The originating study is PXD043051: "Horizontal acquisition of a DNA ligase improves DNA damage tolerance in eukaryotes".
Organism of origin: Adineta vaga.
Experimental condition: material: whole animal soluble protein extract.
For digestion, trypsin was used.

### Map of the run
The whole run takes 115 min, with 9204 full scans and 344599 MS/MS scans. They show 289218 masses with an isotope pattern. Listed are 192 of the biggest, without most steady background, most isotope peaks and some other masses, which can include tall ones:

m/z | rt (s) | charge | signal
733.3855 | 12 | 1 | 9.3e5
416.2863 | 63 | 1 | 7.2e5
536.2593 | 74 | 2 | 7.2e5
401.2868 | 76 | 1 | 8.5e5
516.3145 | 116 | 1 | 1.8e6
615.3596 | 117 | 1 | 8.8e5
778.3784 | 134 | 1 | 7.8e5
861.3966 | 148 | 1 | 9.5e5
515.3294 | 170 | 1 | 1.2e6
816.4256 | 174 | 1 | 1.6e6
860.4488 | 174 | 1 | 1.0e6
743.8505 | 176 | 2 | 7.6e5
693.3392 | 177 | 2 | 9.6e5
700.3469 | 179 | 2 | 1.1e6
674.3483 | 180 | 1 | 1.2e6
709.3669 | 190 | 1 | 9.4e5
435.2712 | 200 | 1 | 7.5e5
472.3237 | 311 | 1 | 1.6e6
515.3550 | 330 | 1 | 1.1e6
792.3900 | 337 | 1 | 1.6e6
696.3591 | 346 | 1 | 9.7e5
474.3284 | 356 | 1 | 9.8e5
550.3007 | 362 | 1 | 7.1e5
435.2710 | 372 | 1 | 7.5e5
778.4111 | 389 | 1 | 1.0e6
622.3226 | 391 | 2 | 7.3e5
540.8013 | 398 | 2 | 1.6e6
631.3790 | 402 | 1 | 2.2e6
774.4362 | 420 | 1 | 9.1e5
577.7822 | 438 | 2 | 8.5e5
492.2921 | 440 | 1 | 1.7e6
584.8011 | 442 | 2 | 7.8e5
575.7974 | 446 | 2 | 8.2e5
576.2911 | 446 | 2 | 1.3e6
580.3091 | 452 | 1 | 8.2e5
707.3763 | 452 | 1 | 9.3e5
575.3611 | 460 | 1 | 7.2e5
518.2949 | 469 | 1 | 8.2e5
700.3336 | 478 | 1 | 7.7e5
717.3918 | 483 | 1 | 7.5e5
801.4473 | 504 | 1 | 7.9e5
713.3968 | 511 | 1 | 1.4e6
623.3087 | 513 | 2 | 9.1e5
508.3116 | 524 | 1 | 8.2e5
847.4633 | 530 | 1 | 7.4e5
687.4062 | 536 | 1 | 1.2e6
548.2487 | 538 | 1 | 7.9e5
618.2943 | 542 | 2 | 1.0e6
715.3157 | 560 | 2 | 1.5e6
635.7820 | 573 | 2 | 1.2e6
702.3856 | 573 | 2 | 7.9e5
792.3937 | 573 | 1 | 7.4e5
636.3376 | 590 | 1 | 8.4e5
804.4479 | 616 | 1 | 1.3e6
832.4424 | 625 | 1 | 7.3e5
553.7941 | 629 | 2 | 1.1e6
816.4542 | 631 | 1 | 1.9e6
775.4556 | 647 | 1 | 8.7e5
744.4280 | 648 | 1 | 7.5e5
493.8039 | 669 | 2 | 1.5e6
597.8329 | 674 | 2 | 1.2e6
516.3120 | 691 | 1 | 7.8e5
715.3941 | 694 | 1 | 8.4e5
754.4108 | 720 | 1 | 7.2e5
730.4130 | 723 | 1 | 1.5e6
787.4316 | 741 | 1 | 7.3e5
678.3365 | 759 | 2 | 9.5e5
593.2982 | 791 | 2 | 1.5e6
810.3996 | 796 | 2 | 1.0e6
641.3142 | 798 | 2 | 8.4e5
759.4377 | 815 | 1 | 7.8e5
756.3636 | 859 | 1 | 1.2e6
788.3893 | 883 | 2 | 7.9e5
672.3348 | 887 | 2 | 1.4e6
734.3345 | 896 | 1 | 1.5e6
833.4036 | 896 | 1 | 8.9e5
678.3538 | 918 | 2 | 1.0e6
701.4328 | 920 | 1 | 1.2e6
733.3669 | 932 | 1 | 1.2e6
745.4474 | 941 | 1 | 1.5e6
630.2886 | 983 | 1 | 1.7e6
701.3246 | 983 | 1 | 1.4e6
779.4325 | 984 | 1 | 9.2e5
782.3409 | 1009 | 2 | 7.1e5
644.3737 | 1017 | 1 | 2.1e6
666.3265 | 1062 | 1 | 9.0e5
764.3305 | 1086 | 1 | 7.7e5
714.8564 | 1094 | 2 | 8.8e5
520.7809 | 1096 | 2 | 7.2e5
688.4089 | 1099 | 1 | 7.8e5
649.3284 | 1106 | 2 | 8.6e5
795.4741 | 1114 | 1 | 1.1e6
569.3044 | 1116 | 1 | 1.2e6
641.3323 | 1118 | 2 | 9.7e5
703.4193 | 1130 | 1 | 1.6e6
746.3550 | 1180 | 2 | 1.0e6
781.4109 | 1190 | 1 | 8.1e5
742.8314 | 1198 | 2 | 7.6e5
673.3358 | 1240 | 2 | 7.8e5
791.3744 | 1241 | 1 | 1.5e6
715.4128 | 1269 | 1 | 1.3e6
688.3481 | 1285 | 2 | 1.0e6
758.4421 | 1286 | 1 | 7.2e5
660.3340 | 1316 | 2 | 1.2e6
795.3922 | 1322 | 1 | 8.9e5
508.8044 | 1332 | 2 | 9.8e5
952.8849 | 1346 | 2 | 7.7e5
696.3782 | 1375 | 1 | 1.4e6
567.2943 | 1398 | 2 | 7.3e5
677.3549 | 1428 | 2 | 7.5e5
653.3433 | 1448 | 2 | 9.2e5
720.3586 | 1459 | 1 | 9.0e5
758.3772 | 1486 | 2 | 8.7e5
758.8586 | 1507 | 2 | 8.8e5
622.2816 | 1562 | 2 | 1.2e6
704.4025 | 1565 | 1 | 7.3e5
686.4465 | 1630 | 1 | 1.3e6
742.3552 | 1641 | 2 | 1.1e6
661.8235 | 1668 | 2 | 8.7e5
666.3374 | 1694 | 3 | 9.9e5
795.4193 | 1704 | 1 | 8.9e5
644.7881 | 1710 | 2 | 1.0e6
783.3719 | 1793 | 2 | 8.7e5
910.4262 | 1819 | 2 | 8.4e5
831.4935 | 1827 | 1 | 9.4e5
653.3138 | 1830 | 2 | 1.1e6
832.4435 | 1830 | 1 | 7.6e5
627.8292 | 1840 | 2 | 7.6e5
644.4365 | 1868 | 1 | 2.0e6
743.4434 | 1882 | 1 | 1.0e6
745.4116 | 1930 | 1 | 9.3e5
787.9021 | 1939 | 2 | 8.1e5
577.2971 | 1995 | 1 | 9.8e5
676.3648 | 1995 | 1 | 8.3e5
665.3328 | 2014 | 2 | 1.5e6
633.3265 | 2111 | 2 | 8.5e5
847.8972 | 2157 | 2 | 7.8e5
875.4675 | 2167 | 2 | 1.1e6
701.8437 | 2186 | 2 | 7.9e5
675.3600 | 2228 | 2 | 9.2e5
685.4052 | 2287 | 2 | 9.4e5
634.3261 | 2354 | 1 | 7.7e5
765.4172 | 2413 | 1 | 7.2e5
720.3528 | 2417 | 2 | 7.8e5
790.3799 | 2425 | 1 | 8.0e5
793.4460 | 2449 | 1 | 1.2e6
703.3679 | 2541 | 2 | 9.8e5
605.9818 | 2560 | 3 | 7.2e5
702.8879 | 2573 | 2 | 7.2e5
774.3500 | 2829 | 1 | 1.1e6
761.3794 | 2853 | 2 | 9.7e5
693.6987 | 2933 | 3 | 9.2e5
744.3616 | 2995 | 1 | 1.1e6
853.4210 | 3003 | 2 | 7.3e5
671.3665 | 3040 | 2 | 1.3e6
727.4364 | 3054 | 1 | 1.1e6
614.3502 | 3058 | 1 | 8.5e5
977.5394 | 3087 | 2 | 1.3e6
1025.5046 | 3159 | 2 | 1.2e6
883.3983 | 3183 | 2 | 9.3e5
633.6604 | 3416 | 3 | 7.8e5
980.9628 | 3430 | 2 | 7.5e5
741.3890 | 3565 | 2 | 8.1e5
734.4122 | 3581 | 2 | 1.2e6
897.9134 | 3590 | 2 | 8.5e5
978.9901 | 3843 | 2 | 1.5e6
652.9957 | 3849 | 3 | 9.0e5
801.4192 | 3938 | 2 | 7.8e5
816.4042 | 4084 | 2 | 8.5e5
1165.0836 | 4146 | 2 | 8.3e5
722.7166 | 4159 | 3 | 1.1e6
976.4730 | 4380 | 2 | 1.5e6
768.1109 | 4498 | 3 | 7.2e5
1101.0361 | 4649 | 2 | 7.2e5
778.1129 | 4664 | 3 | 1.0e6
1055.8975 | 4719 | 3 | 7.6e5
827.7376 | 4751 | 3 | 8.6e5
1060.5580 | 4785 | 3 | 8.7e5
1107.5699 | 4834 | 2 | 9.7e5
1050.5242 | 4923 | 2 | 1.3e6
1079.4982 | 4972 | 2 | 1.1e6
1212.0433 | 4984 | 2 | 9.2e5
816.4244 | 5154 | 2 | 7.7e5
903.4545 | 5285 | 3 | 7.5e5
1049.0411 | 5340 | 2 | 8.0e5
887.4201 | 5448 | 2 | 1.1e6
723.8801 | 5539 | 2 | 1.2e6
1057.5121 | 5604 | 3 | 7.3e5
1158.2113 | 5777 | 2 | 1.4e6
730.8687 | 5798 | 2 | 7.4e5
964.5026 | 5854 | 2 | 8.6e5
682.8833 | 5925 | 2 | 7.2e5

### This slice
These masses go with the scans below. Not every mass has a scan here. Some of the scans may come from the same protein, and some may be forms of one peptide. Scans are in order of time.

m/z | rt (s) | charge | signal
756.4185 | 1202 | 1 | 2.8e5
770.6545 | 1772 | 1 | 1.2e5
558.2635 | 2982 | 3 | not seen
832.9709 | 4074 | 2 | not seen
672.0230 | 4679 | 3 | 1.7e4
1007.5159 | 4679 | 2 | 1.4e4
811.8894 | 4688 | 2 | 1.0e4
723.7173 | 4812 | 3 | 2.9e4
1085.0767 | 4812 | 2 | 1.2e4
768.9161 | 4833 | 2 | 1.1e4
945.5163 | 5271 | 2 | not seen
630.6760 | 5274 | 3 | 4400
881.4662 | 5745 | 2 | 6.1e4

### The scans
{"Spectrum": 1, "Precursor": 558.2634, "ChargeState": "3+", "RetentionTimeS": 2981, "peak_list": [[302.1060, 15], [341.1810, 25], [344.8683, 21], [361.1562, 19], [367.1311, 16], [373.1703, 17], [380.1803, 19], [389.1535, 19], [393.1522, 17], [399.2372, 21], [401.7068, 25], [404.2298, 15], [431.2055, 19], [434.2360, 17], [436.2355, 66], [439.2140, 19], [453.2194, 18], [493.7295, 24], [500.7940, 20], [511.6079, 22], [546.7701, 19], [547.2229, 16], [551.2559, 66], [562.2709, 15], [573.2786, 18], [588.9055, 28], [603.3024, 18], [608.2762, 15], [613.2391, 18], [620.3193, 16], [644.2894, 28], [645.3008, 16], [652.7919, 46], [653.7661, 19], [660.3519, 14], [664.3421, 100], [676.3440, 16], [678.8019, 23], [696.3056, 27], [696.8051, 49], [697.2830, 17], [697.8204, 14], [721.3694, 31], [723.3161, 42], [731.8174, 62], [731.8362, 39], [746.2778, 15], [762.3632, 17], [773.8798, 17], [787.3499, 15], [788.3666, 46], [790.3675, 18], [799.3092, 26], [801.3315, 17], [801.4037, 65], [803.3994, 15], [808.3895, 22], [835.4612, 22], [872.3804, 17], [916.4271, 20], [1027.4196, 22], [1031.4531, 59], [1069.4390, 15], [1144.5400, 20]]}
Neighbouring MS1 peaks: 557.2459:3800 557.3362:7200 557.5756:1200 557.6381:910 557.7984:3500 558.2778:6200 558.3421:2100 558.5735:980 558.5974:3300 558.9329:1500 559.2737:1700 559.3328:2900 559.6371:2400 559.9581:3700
Annotation: y5 = 664.3421; y4 = 551.2559; y3 = 436.2355; y6 = 801.4037; y12^2+ = 731.8174; y8 = 1031.4531; y10^2+ = 652.7919; y13^2+ = 788.3666; y12-NH3^2+ = 723.3161; y11^2+ = 696.3056; y7 = 916.4271; y9 = 1144.5400; SC(+57.02)L internal = 361.1562; b8 = 872.3804
Sequences that fit:
  PLASC(+57.02)LDDHIDFNR: confident
Protein: Ubiquitin carboxyl-terminal hydrolase (EDS130_LOCUS7752, A0A813X4X9, Adineta ricciae)

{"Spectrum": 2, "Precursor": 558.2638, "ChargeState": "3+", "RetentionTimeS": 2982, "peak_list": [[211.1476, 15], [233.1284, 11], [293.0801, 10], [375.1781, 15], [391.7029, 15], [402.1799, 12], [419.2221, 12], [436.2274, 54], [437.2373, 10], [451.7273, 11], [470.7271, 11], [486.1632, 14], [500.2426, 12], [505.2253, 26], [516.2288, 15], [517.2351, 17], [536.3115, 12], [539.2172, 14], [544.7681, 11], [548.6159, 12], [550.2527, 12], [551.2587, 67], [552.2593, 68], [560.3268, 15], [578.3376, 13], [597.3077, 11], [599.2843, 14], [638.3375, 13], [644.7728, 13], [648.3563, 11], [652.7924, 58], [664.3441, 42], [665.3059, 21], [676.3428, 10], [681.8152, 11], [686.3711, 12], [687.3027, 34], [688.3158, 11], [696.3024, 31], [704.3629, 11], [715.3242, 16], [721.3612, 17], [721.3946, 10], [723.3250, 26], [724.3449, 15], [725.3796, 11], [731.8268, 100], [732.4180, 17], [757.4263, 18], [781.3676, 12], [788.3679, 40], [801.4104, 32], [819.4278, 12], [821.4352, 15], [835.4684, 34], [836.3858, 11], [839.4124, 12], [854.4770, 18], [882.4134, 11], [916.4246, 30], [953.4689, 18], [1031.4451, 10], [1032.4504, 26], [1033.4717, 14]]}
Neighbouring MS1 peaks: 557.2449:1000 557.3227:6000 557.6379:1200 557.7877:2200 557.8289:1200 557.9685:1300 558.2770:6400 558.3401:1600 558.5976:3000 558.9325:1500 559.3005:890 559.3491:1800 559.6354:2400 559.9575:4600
The same precursor as scan 1 and at about the same time. The peaks in common include scan 1's y5, y6, y7, y8, y10^2+, y11^2+, y12^2+ and y13^2+.
Annotation: y12^2+ = 731.8268; prec-H2O^3+ = 552.2593; y4 = 551.2587; y10^2+ = 652.7924; y3 = 436.2274; y5 = 664.3441; y13^2+ = 788.3679; y11-H2O^2+ = 687.3027; y6 = 801.4104; y11^2+ = 696.3024; y7 = 916.4246; b9^2+ = 505.2253; b2 = 211.1476; y8^2+ = 516.2288; y8 = 1031.4451
Sequences that fit:
  PLASC(+57.02)LDDHIDFNR: confident
Protein: Ubiquitin carboxyl-terminal hydrolase (EDS130_LOCUS7752, A0A813X4X9, Adineta ricciae)

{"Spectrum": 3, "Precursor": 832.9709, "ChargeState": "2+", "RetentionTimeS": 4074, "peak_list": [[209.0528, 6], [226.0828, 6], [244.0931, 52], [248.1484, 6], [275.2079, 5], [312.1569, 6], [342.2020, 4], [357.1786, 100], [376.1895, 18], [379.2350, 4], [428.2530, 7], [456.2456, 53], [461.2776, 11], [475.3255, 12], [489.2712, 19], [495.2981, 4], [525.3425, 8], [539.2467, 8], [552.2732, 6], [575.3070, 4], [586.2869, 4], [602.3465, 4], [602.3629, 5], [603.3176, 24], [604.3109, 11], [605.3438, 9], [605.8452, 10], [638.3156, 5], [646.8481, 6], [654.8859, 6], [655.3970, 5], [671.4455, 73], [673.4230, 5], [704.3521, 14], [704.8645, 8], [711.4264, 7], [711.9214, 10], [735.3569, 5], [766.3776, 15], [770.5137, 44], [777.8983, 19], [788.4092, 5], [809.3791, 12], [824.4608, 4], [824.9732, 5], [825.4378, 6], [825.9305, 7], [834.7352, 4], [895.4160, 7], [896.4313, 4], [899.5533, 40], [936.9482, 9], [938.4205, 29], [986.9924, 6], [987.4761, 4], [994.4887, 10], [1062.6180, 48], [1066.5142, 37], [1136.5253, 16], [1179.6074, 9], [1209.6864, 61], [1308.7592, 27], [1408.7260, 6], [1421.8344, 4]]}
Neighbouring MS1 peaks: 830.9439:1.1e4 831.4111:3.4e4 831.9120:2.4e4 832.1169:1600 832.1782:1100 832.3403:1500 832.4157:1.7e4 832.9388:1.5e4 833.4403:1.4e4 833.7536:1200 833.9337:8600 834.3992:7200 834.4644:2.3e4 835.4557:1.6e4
Annotation: b3 = 357.1786; y6 = 671.4455; y10 = 1209.6864; b4 = 456.2456; b2 = 244.0931; y9 = 1062.6180; y7 = 770.5137; y8 = 899.5533; y11 = 1308.7592; b5 = 603.3176; b6 = 766.3776; y4 = 475.3255; b8 = 994.4887; y12^2+ 13C = 711.9214; y10^2+ 13C = 605.8452; y10^2+ = 605.3438; PVSLK internal = 525.3425; VFYE internal = 539.2467; a4 = 428.2530; b7 = 895.4160; y12^2+ = 711.4264; y11^2+ = 654.8859; b2-H2O = 226.0828; y2 = 275.2079; b5-NH3 = 586.2869; y12 = 1421.8344; prec-NH3^2+ = 824.4608
Sequences that fit:
  DQIVFYEVPVSLKK: confident
Protein: Ubiquitin carboxyl-terminal hydrolase (EDS130_LOCUS7752, A0A813X4X9, Adineta ricciae)

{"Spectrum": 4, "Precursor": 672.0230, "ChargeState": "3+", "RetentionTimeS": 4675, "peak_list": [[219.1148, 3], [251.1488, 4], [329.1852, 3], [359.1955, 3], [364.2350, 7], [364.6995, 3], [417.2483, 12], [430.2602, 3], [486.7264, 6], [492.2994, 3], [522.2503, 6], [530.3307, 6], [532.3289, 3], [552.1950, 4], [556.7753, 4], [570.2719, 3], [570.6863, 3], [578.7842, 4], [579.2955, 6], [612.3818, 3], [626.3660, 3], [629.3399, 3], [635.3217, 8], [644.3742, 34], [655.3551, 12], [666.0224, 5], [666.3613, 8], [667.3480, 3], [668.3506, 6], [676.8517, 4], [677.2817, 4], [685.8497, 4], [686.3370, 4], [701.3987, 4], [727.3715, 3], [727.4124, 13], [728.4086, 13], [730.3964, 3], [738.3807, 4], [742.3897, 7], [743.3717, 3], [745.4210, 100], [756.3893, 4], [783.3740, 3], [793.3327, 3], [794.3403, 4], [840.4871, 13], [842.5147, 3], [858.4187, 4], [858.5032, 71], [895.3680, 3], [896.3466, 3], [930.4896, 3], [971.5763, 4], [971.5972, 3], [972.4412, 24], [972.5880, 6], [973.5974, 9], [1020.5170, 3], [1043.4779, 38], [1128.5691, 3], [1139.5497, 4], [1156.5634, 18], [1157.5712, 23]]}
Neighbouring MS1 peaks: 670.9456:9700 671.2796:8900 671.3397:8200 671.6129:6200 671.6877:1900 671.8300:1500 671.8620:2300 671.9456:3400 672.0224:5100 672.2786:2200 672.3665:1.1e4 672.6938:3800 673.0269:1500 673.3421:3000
Annotation: y6 = 745.4210; y7 = 858.5032; b9 = 1043.4779; y5 = 644.3742; b8 = 972.4412; b10 13C = 1157.5712; b10 = 1156.5634; y6-H2O = 727.4124; y7-H2O = 840.4871; y3 = 417.2483; b5 = 655.3551; prec-NH3^3+ = 666.3613; b11^2+ = 635.3217; b3 = 364.2350; b6 = 742.3897; b9^2+ = 522.2503; b8^2+ = 486.7264; y4 = 530.3307; prec-H2O^3+ = 666.0224; b10-NH3 = 1139.5497; b12^2+ = 685.8497; b2 = 251.1488; b12-H2O^2+ = 676.8517; b10^2+ = 578.7842; y8 = 971.5972; a10 = 1128.5691; b10-NH3^2+ = 570.2719; LTN internal = 329.1852; b4 = 492.2994; y5-H2O = 626.3660; y6-NH3^2+ = 364.6995
Sequences that fit:
  IHLQYSDDALLTNILER: confident
Protein: Ubiquitin carboxyl-terminal hydrolase (EDS130_LOCUS7752, A0A813X4X9, Adineta ricciae)

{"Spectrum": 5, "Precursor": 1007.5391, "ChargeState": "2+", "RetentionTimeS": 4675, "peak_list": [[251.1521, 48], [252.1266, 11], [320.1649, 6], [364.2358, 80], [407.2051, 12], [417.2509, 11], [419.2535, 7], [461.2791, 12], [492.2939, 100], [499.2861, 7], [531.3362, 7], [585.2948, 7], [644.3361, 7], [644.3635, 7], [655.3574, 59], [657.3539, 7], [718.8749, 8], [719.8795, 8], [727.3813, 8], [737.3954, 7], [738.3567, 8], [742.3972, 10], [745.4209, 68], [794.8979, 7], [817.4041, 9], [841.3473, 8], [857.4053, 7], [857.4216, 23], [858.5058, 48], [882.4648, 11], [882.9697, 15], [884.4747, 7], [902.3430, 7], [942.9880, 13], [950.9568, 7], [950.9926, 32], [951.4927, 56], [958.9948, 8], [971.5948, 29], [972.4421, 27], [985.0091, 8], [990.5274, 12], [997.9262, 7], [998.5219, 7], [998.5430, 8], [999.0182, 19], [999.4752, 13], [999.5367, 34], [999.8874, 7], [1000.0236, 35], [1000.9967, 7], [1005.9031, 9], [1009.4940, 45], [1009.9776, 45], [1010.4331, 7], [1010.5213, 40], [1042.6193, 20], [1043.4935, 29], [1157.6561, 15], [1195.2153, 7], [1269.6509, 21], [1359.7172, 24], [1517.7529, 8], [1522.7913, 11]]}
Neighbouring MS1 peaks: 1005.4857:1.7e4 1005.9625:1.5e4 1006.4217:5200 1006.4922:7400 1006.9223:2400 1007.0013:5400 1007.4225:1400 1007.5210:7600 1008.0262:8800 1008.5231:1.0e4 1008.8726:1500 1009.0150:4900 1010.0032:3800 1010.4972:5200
Same neutral mass as scan 4, in a different charge state and at about the same time. The peaks in common include scan 4's b6, b8, b9, y3, y5, y6, y7 and y8.
Annotation: b4 = 492.2939; b3 = 364.2358; y6 = 745.4209; b5 = 655.3574; y16^2+ 13C = 951.4927; b2 = 251.1521; y7 = 858.5058; y16^2+ = 950.9926; b9 = 1043.4935; y8 = 971.5948; b8 = 972.4421; y12 = 1359.7172; b7 = 857.4216; b11 = 1269.6509; y9 = 1042.6193; prec-NH3^2+ = 999.0182; y15^2+ 13C = 882.9697; y10 = 1157.6561; y15^2+ = 882.4648; y3 = 417.2509; y13 = 1522.7913; b6 = 742.3972; y14-NH3^2+ = 817.4041; prec-H2O^2+ = 998.5219; y5 = 644.3635
Sequences that fit:
  IHLQYSDDALLTNILER: confident
Protein: Ubiquitin carboxyl-terminal hydrolase (EDS130_LOCUS7752, A0A813X4X9, Adineta ricciae)

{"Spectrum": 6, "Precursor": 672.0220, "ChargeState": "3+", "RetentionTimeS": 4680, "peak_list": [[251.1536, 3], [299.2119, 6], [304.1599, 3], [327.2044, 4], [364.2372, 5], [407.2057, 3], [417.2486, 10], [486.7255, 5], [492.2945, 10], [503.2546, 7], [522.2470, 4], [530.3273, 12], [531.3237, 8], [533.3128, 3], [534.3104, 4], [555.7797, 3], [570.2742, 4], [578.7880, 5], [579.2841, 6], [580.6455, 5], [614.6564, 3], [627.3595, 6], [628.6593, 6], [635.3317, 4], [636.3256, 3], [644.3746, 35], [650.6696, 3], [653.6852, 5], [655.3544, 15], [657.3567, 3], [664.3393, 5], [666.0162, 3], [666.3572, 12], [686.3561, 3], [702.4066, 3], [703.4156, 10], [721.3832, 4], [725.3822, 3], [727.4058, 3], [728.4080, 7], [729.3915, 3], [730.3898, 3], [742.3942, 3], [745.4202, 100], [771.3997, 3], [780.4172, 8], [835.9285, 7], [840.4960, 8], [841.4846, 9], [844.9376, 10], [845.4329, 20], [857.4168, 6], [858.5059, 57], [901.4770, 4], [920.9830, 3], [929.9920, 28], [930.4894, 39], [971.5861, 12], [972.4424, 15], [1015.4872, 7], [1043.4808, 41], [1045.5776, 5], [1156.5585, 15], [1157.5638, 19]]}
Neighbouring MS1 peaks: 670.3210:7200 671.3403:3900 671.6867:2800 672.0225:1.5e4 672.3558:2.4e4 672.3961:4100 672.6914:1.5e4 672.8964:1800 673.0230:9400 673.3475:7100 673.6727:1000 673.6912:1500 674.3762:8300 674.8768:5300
The same precursor as scan 4 and at about the same time. Shared peaks include scan 4's b10^2+, b11^2+, y3, y4, y5, y6, y7 and y8.
Annotation: y6 = 745.4202; y7 = 858.5059; b9 = 1043.4808; y5 = 644.3746; b10 13C = 1157.5638; b5 = 655.3544; b8 = 972.4424; b10 = 1156.5585; prec-NH3^3+ = 666.3572; y4 = 530.3273; y8 = 971.5861; b4 = 492.2945; y3 = 417.2486; y7-NH3 = 841.4846; y7-H2O = 840.4960; y6-NH3 = 728.4080; a9 = 1015.4872; b10^2+ 13C = 579.2841; b7 = 857.4168; a5 = 627.3595; b3 = 364.2372; b10^2+ = 578.7880; b8^2+ = 486.7255; b9^2+ = 522.2470; b10-NH3^2+ = 570.2742; b11^2+ = 635.3317; b2 = 251.1536; y2 = 304.1599; b6 = 742.3942; prec-H2O^3+ = 666.0162; y6-H2O = 727.4058
Sequences that fit:
  IHLQYSDDALLTNILER: confident
Protein: Ubiquitin carboxyl-terminal hydrolase (EDS130_LOCUS7752, A0A813X4X9, Adineta ricciae)

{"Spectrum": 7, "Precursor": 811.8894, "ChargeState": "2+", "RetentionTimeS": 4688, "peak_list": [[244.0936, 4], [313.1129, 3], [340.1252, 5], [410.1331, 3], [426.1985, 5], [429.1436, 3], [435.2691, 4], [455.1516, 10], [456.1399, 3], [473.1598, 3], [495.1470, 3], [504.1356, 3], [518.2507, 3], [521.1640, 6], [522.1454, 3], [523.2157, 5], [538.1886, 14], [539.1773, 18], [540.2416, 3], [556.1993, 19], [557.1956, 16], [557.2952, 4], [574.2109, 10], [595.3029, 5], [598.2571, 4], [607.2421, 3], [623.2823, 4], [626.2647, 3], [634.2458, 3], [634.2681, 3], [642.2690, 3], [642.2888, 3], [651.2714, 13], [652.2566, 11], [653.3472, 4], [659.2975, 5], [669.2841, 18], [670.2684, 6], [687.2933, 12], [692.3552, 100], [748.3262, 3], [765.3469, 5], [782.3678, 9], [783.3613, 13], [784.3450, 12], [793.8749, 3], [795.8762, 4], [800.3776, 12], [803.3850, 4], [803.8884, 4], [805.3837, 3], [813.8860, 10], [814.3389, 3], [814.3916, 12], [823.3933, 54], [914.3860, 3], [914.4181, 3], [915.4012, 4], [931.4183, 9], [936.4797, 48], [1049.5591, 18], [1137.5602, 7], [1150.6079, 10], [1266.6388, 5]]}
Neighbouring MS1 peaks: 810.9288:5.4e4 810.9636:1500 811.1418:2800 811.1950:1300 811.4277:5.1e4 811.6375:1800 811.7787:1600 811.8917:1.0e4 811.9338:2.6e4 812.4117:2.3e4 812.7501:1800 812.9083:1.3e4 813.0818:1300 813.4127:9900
Annotation: y5 = 692.3552; y6 = 823.3933; y7 = 936.4797; b5-H2O = 556.1993; y8 = 1049.5591; b6-H2O = 669.2841; b6 = 687.2933; b7 = 800.3776; b5 = 574.2109; b4-H2O = 455.1516; y9 = 1150.6079; b8 = 931.4183; b7-H2O = 782.3678; b6-NH3 = 670.2684; y4 = 595.3029; a6 = 659.2975; b3-H2O = 340.1252; b2 = 244.0936; y3 = 435.2691; b4 = 473.1598; b4-NH3 = 456.1399; b8-NH3 = 914.3860
Sequences that fit:
  ENNDTILMPC(+57.02)LFR: confident
Protein: Ubiquitin carboxyl-terminal hydrolase (EDS130_LOCUS7752, A0A813X4X9, Adineta ricciae)

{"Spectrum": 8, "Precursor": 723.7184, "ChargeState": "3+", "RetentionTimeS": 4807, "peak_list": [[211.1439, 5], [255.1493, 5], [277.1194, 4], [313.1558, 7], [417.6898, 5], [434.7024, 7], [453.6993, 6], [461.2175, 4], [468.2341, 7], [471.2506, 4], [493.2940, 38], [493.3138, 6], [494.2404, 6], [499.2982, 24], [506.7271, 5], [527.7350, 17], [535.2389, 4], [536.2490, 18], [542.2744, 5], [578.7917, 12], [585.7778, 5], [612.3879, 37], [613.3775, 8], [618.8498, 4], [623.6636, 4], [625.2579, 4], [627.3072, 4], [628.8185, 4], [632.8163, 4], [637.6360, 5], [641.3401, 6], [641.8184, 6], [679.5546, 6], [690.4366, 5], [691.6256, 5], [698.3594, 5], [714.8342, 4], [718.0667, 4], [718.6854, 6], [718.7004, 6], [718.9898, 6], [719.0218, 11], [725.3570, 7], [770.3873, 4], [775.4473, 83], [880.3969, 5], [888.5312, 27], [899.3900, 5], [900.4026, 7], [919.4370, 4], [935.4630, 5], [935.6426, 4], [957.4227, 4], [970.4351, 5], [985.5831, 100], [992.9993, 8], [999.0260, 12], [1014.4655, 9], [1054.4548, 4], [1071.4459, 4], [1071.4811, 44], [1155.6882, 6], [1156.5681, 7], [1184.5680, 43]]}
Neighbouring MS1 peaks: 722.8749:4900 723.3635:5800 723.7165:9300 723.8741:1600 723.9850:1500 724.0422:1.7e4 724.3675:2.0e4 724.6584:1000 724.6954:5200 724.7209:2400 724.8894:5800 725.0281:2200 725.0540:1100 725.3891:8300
Annotation: y8 = 985.5831; y6 = 775.4473; b10 = 1071.4811; b11 = 1184.5680; y8^2+ = 493.2940; y5 = 612.3879; y7 = 888.5312; y4 = 499.2982; b10^2+ = 536.2490; b10-NH3^2+ = 527.7350; y17^2+ = 999.0260; b9 = 1014.4655; a11 = 1156.5681; y10 = 1155.6882; LP internal = 211.1439; b10-NH3 = 1054.4548; b14-H2O^2+ = 770.3873
Sequences that fit:
  TADSLHQNFGLPIYLNIPR: confident
Protein: Ubiquitin carboxyl-terminal hydrolase (EDS130_LOCUS7752, A0A813X4X9, Adineta ricciae)

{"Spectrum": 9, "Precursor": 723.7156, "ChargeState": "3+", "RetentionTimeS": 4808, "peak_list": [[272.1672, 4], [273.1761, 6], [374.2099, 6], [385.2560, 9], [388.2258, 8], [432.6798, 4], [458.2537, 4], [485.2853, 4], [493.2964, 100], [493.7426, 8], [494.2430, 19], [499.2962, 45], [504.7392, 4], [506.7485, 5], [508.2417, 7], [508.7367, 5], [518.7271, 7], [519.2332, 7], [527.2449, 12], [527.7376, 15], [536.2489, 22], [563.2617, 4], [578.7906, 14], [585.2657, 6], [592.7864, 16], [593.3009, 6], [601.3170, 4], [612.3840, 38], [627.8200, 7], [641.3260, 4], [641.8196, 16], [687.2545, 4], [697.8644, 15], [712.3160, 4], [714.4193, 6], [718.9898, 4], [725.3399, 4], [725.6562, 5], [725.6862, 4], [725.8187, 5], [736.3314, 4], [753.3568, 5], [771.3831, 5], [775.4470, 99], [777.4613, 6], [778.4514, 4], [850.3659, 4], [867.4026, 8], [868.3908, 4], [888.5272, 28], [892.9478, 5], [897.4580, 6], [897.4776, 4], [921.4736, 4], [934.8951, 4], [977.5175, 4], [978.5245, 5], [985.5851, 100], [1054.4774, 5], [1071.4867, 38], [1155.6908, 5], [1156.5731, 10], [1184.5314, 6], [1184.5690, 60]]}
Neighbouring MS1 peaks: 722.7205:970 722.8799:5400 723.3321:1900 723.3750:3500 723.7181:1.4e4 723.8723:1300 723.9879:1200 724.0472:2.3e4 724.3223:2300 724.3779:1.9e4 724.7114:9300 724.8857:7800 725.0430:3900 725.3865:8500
Same precursor as scan 8 and at about the same time. Shared peaks include that scan's b11, y4, y5, y6, y7, y8, y8^2+ and y10.
Annotation: y8^2+ = 493.2964; y8 = 985.5851; y6 = 775.4470; b11 = 1184.5690; y4 = 499.2962; b10 = 1071.4867; y5 = 612.3840; y7 = 888.5272; b10^2+ = 536.2489; b11^2+ = 592.7864; b10-NH3^2+ = 527.7376; b13^2+ = 697.8644; b10-H2O^2+ = 527.2449; a11 = 1156.5731; y3 = 385.2560; b8 = 867.4026; y6^2+ = 388.2258; PIY internal = 374.2099; PIYLNI internal = 714.4193; b7 = 753.3568; y10 = 1155.6908; b10-NH3 = 1054.4774; b16^2+ = 892.9478; b8-NH3 = 850.3659; y2 = 272.1672; b12^2+ = 641.3260; b7-NH3 = 736.3314
Sequences that fit:
  TADSLHQNFGLPIYLNIPR: fairly confident
Protein: Ubiquitin carboxyl-terminal hydrolase (EDS130_LOCUS7752, A0A813X4X9, Adineta ricciae)

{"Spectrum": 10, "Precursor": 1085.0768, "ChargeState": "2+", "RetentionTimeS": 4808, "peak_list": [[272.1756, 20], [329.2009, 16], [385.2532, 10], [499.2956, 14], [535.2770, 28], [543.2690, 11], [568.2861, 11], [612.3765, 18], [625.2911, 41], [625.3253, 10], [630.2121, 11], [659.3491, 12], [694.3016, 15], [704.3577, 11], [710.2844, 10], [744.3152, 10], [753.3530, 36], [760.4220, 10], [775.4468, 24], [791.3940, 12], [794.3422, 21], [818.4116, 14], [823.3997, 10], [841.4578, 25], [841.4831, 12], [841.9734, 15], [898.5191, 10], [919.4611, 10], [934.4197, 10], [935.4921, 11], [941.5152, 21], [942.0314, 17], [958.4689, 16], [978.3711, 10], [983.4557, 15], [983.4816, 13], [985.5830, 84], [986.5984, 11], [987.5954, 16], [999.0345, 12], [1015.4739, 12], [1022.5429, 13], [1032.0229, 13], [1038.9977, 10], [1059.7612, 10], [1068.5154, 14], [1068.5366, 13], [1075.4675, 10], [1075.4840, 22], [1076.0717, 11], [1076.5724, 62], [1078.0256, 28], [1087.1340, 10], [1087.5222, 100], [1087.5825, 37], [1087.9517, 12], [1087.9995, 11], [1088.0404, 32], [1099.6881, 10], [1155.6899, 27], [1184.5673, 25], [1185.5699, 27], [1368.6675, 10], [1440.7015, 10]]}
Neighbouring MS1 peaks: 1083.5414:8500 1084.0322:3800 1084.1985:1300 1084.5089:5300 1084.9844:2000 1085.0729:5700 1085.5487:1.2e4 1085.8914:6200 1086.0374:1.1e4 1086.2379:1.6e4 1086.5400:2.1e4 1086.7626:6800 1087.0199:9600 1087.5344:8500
Same neutral mass as scan 8, at another charge and at about the same time. Recurring here: that scan's b11, y4, y5, y6, y8, y10 and y17^2+.
Annotation: y8 = 985.5830; prec-NH3^2+ = 1076.5724; b6 = 625.2911; b7 = 753.3530; b11 13C = 1185.5699; y10 = 1155.6899; b11 = 1184.5673; y14^2+ = 841.4578; y6 = 775.4468; y16^2+ = 941.5152; y2 = 272.1756; y5 = 612.3765; y4 = 499.2956; y17^2+ = 999.0345; prec-H2O^2+ = 1076.0717; y3 = 385.2532
Sequences that fit:
  TADSLHQNFGLPIYLNIPR: confident
Protein: Ubiquitin carboxyl-terminal hydrolase (EDS130_LOCUS7752, A0A813X4X9, Adineta ricciae)

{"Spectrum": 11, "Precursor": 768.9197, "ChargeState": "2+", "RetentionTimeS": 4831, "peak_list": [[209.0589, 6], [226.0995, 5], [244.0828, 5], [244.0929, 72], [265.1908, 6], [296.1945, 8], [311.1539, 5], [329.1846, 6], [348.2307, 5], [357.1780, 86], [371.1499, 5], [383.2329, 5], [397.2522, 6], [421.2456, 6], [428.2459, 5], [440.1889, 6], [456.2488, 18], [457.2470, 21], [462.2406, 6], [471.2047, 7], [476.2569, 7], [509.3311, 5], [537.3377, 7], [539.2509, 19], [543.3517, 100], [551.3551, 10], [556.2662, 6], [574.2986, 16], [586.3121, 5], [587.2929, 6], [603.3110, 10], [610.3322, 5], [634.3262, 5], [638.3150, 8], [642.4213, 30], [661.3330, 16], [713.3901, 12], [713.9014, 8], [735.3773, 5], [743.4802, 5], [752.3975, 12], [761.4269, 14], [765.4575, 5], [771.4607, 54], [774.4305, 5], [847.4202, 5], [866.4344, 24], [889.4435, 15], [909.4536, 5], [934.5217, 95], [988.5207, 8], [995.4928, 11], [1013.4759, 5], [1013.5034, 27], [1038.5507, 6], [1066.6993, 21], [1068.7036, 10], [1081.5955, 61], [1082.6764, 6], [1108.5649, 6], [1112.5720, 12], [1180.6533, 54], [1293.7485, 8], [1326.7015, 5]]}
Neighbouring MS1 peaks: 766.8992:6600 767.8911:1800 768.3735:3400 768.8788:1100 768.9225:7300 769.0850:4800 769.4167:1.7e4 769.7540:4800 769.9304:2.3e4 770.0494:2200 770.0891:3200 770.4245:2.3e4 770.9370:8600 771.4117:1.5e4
Relative to scan 3, this peptide measures about 128.10 Da lighter. The peaks in common include scan 3's b2, b3, b4 and b5. Shifted by that mass: that scan's y6 to 543.3517 (y5 here), y7 to 642.4213 (y6 here), y8 to 771.4607 (y7 here), y9 to 934.5217 (y8 here), y10 to 1081.5955 (y9 here).
Annotation: y5 = 543.3517; y8 = 934.5217; b3 = 357.1780; b2 = 244.0929; y9 = 1081.5955; y10 = 1180.6533; y7 = 771.4607; y6 = 642.4213; VFYE internal = 539.2509; b4 = 456.2488; b5 = 603.3110; y11 = 1293.7485; a3 = 329.1846; VPVS internal = 383.2329
Sequences that fit:
  DQIVFYEVPVSLK: confident
Protein: Ubiquitin carboxyl-terminal hydrolase (EDS130_LOCUS7752, A0A813X4X9, Adineta ricciae)

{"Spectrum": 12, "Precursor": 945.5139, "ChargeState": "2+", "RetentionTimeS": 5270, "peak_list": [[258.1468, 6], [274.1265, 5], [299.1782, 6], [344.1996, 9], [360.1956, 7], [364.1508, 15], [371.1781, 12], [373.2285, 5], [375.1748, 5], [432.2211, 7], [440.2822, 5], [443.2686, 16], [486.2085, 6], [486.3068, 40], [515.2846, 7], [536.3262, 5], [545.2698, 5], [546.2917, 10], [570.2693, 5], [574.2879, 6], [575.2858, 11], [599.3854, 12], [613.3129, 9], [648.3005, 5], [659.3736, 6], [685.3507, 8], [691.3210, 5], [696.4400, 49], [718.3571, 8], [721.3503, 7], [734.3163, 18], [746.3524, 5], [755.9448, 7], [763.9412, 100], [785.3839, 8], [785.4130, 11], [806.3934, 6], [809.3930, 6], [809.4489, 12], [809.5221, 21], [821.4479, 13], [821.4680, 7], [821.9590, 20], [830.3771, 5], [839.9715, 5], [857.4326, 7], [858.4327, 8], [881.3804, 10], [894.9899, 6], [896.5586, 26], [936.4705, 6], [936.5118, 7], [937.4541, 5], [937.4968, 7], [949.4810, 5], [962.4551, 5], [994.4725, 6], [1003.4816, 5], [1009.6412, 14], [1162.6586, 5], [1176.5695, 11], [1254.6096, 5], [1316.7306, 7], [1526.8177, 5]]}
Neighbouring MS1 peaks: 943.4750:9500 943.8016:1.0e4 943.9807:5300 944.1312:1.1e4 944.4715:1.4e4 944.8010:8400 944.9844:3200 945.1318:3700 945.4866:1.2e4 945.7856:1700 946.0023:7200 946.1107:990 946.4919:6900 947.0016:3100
Annotation: y13^2+ = 763.9412; y6 = 696.4400; y4 = 486.3068; y8 = 896.5586; y7 = 809.5221; b6 = 734.3163; b3 = 364.1508; y9 = 1009.6412; y14^2+ = 821.4479; y5 = 599.3854; b10-H2O = 1176.5695; b7 = 881.3804; a5 = 546.2917; PIC(+57.02)FLS internal = 718.3571; y11 = 1316.7306; prec-H2O^2+ = 936.5118; b8 = 994.4725; b5 = 574.2879; y15^2+ = 894.9899
Sequences that fit:
  TFDPIC(+57.02)FLSLPLPNKK: confident
Protein: Ubiquitin carboxyl-terminal hydrolase (EDS130_LOCUS7752, A0A813X4X9, Adineta ricciae)

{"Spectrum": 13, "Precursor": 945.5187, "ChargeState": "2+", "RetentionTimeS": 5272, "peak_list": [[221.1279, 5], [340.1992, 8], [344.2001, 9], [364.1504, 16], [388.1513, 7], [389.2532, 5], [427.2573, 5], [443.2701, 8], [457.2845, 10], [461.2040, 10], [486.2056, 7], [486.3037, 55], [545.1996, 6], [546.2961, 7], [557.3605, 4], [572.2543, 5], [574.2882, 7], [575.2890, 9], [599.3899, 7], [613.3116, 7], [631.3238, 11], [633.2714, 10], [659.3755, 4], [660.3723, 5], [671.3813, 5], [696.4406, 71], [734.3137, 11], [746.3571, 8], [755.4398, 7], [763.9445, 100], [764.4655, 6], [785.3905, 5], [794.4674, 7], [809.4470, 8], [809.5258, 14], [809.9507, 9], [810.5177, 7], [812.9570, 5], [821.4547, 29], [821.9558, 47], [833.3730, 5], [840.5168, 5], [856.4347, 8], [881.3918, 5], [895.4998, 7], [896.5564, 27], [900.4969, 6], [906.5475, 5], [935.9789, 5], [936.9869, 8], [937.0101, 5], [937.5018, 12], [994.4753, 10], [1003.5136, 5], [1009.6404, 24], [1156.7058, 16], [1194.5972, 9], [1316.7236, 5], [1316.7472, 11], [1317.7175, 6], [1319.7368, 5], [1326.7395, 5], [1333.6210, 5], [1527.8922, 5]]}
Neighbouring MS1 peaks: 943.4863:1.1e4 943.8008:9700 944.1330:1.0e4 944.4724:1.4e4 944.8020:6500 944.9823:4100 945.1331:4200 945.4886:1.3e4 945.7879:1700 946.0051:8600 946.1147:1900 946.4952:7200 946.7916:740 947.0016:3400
The same precursor as scan 12 and at about the same time. Shared peaks include that scan's y5, y6, y7, y8, y9, y11, y13^2+ and y14^2+.
Annotation: y13^2+ = 763.9445; y6 = 696.4406; y4 = 486.3037; y14^2+ 13C = 821.9558; y14^2+ = 821.4547; y8 = 896.5564; y9 = 1009.6404; b3 = 364.1504; y10 = 1156.7058; y7 = 809.5258; PIC(+57.02)FL internal = 631.3238; y11 = 1316.7472; b6 = 734.3137; b4 = 461.2040; b8 = 994.4753; b10 = 1194.5972; PNK internal = 340.1992; y5 = 599.3899; b5 = 574.2882; y13-NH3^2+ = 755.4398; a5 = 546.2961; DPIC(+57.02) internal = 486.2056; b7 = 881.3918; a2 = 221.1279; y3 = 389.2532; prec-NH3^2+ = 937.0101
Sequences that fit:
  TFDPIC(+57.02)FLSLPLPNKK: confident
Protein: Ubiquitin carboxyl-terminal hydrolase (EDS130_LOCUS7752, A0A813X4X9, Adineta ricciae)

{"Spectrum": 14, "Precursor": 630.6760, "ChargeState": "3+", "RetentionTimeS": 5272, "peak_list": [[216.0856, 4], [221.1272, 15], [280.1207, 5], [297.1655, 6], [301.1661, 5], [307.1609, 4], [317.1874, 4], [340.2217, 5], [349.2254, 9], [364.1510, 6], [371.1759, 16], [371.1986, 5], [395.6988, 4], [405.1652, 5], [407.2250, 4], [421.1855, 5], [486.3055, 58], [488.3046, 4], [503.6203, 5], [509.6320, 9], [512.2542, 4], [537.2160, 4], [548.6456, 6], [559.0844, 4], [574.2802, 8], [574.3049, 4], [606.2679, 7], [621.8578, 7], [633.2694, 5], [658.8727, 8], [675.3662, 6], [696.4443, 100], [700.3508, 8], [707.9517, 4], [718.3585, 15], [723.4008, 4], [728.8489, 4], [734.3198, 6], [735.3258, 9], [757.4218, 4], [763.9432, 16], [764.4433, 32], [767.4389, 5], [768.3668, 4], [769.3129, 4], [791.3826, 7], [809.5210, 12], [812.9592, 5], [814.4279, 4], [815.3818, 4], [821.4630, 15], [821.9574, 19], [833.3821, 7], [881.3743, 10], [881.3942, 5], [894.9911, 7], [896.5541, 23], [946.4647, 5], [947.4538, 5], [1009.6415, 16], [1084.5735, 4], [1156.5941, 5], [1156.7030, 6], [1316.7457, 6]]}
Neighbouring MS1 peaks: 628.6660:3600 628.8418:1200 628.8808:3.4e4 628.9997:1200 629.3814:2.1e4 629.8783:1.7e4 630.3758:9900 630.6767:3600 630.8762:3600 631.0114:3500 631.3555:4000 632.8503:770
Same neutral mass as scan 12, at another charge and at about the same time. Shared peaks include that scan's y6, y7, y8, y9, y11, y13^2+, y14^2+ and y15^2+.
Annotation: y6 = 696.4443; y4 = 486.3055; y8 = 896.5541; y14^2+ 13C = 821.9574; y9 = 1009.6415; y13^2+ = 763.9432; PIC(+57.02) internal = 371.1759; y14^2+ = 821.4630; a2 = 221.1272; PIC(+57.02)FLS internal = 718.3585; y7 = 809.5210; y13^3+ = 509.6320; b5 = 574.2802; y11^2+ = 658.8727; y15^2+ = 894.9911; y10 = 1156.7030; b6 = 734.3198; b3 = 364.1510; y11 = 1316.7457; b7 = 881.3942
Sequences that fit:
  TFDPIC(+57.02)FLSLPLPNKK: confident
Protein: Ubiquitin carboxyl-terminal hydrolase (EDS130_LOCUS7752, A0A813X4X9, Adineta ricciae)

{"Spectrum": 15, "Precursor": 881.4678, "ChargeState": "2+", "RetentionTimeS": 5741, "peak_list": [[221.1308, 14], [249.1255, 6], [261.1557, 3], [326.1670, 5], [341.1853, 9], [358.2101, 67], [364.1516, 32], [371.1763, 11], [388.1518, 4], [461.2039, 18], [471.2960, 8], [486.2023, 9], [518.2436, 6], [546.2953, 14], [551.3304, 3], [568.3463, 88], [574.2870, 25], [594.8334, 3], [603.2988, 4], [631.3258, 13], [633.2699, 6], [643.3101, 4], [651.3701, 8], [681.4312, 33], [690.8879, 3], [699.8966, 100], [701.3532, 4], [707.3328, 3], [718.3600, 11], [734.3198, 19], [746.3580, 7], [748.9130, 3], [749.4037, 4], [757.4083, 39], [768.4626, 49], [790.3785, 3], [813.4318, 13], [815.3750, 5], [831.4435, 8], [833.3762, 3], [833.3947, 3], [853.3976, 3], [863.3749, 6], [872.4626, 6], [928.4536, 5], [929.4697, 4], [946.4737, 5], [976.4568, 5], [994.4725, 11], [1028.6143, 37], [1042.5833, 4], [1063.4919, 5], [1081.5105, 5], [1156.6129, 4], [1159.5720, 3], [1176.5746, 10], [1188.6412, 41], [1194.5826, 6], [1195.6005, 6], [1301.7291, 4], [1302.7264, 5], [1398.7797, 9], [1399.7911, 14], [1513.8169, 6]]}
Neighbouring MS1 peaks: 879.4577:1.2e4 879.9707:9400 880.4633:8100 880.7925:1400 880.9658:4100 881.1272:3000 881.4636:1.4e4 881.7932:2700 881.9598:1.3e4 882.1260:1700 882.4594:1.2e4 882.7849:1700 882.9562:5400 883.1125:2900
Against scan 14, the neutral mass is about 128.09 Da lighter. Shared peaks include scan 14's b3, b5 and b6. Shifted by that mass: scan 14's y6 to 568.3463 (y5 here), y7 to 681.4312 (y6 here), y8 to 768.4626 (y7 here), y10 to 1028.6143 (y9 here), y11 to 1188.6412 (y10 here).
Annotation: y12^2+ = 699.8966; y5 = 568.3463; y3 = 358.2101; y7 = 768.4626; y10 = 1188.6412; y13^2+ = 757.4083; y9 = 1028.6143; y6 = 681.4312; b3 = 364.1516; b5 = 574.2870; b6 = 734.3198; b4 = 461.2039; a2 = 221.1308; a5 = 546.2953; y12 13C = 1399.7911; PIC(+57.02)FL internal = 631.3258; PIC(+57.02)FLS internal = 718.3600; b8 = 994.4725; PIC(+57.02) internal = 371.1763; b10-H2O = 1176.5746; y12 = 1398.7797; y3-NH3 = 341.1853; DPIC(+57.02) internal = 486.2023; y4 = 471.2960; y11^2+ = 651.3701; prec-H2O^2+ = 872.4626; PIC(+57.02)F internal = 518.2436; b7-H2O = 863.3749; b10 = 1194.5826; b2 = 249.1255; y13 = 1513.8169; b9-H2O = 1063.4919; b9 = 1081.5105; b8-H2O = 976.4568; y11 13C = 1302.7264; y11 = 1301.7291; y12-H2O^2+ = 690.8879; y2 = 261.1557; y10^2+ = 594.8334
Sequences that fit:
  TFDPIC(+57.02)FLSLPLPNK: confident
Protein: Ubiquitin carboxyl-terminal hydrolase (EDS130_LOCUS7752, A0A813X4X9, Adineta ricciae)

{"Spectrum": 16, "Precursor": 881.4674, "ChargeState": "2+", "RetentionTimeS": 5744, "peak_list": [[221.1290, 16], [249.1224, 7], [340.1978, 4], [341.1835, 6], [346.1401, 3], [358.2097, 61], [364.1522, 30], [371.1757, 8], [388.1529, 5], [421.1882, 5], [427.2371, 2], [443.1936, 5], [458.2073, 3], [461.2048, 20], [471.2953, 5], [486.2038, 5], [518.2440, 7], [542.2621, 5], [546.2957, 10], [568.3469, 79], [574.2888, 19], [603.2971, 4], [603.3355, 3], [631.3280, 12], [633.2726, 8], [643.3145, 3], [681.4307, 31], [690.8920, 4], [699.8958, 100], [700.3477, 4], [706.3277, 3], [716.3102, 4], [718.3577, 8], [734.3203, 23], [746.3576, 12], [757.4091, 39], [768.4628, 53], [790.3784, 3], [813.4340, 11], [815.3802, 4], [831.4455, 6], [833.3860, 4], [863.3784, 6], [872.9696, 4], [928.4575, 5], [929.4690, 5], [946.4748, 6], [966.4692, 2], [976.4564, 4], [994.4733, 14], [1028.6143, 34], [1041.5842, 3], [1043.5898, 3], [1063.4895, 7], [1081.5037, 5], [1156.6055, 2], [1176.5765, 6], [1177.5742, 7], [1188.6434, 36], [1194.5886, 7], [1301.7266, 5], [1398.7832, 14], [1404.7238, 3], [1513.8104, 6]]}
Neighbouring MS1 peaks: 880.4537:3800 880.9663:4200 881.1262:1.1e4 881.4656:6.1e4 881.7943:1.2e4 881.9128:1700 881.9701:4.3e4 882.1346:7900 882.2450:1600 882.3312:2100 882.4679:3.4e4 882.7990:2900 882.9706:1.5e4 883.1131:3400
The same precursor as scan 15 and at about the same time. Recurring here: that scan's y7, y9, y10, y11, y12, y12^2+, y13 and y13^2+.
Annotation: y12^2+ = 699.8958; y5 = 568.3469; y3 = 358.2097; y7 = 768.4628; y13^2+ = 757.4091; y10 = 1188.6434; y9 = 1028.6143; y6 = 681.4307; b3 = 364.1522; b6 = 734.3203; b4 = 461.2048; b5 = 574.2888; a2 = 221.1290; y12 = 1398.7832; b8 = 994.4733; PIC(+57.02)FL internal = 631.3280; a5 = 546.2957; PIC(+57.02) internal = 371.1757; PIC(+57.02)FLS internal = 718.3577; b10-H2O 13C = 1177.5742; b2 = 249.1224; b10 = 1194.5886; b9-H2O = 1063.4895; PIC(+57.02)F internal = 518.2440; y3-NH3 = 341.1835; y13 = 1513.8104; b10-H2O = 1176.5765; b7-H2O = 863.3784; y4 = 471.2953; y11 = 1301.7266; b9 = 1081.5037; IC(+57.02)F internal = 421.1882; b4-H2O = 443.1936; DPIC(+57.02) internal = 486.2038; b8-H2O = 976.4564; y12-H2O^2+ = 690.8920; y3-H2O = 340.1978; b6-H2O = 716.3102; b3-H2O = 346.1401; a6 = 706.3277; b12 = 1404.7238
Sequences that fit:
  TFDPIC(+57.02)FLSLPLPNK: confident
Protein: Ubiquitin carboxyl-terminal hydrolase (EDS130_LOCUS7752, A0A813X4X9, Adineta ricciae)

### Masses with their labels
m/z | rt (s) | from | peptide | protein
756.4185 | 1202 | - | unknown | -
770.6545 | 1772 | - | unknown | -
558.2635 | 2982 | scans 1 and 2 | PLASC(+57.02)LDDHIDFNR | Ubiquitin carboxyl-terminal hydrolase (A0A813X4X9)
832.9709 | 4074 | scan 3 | DQIVFYEVPVSLKK | Ubiquitin carboxyl-terminal hydrolase (A0A813X4X9)
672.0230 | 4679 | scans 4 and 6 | IHLQYSDDALLTNILER | Ubiquitin carboxyl-terminal hydrolase (A0A813X4X9)
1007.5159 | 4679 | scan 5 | IHLQYSDDALLTNILER | Ubiquitin carboxyl-terminal hydrolase (A0A813X4X9)
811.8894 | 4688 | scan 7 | ENNDTILMPC(+57.02)LFR | Ubiquitin carboxyl-terminal hydrolase (A0A813X4X9)
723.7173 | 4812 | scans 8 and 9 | TADSLHQNFGLPIYLNIPR | Ubiquitin carboxyl-terminal hydrolase (A0A813X4X9)
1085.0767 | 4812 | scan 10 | TADSLHQNFGLPIYLNIPR | Ubiquitin carboxyl-terminal hydrolase (A0A813X4X9)
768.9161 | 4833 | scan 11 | DQIVFYEVPVSLK | Ubiquitin carboxyl-terminal hydrolase (A0A813X4X9)
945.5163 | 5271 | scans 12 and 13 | TFDPIC(+57.02)FLSLPLPNKK | Ubiquitin carboxyl-terminal hydrolase (A0A813X4X9)
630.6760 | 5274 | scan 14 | TFDPIC(+57.02)FLSLPLPNKK | Ubiquitin carboxyl-terminal hydrolase (A0A813X4X9)
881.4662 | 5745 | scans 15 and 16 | TFDPIC(+57.02)FLSLPLPNK | Ubiquitin carboxyl-terminal hydrolase (A0A813X4X9)

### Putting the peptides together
- Scans 1, 2, 3, 4, 5, 6, 7, 8, 9, 10, 11, 12, 13, 14, 15 and 16: 8 peptides of Ubiquitin carboxyl-terminal hydrolase (EDS130_LOCUS7752, A0A813X4X9, Adineta ricciae). These scans cover residues 397-412, 514-576 and 625-638 of its 872 residues.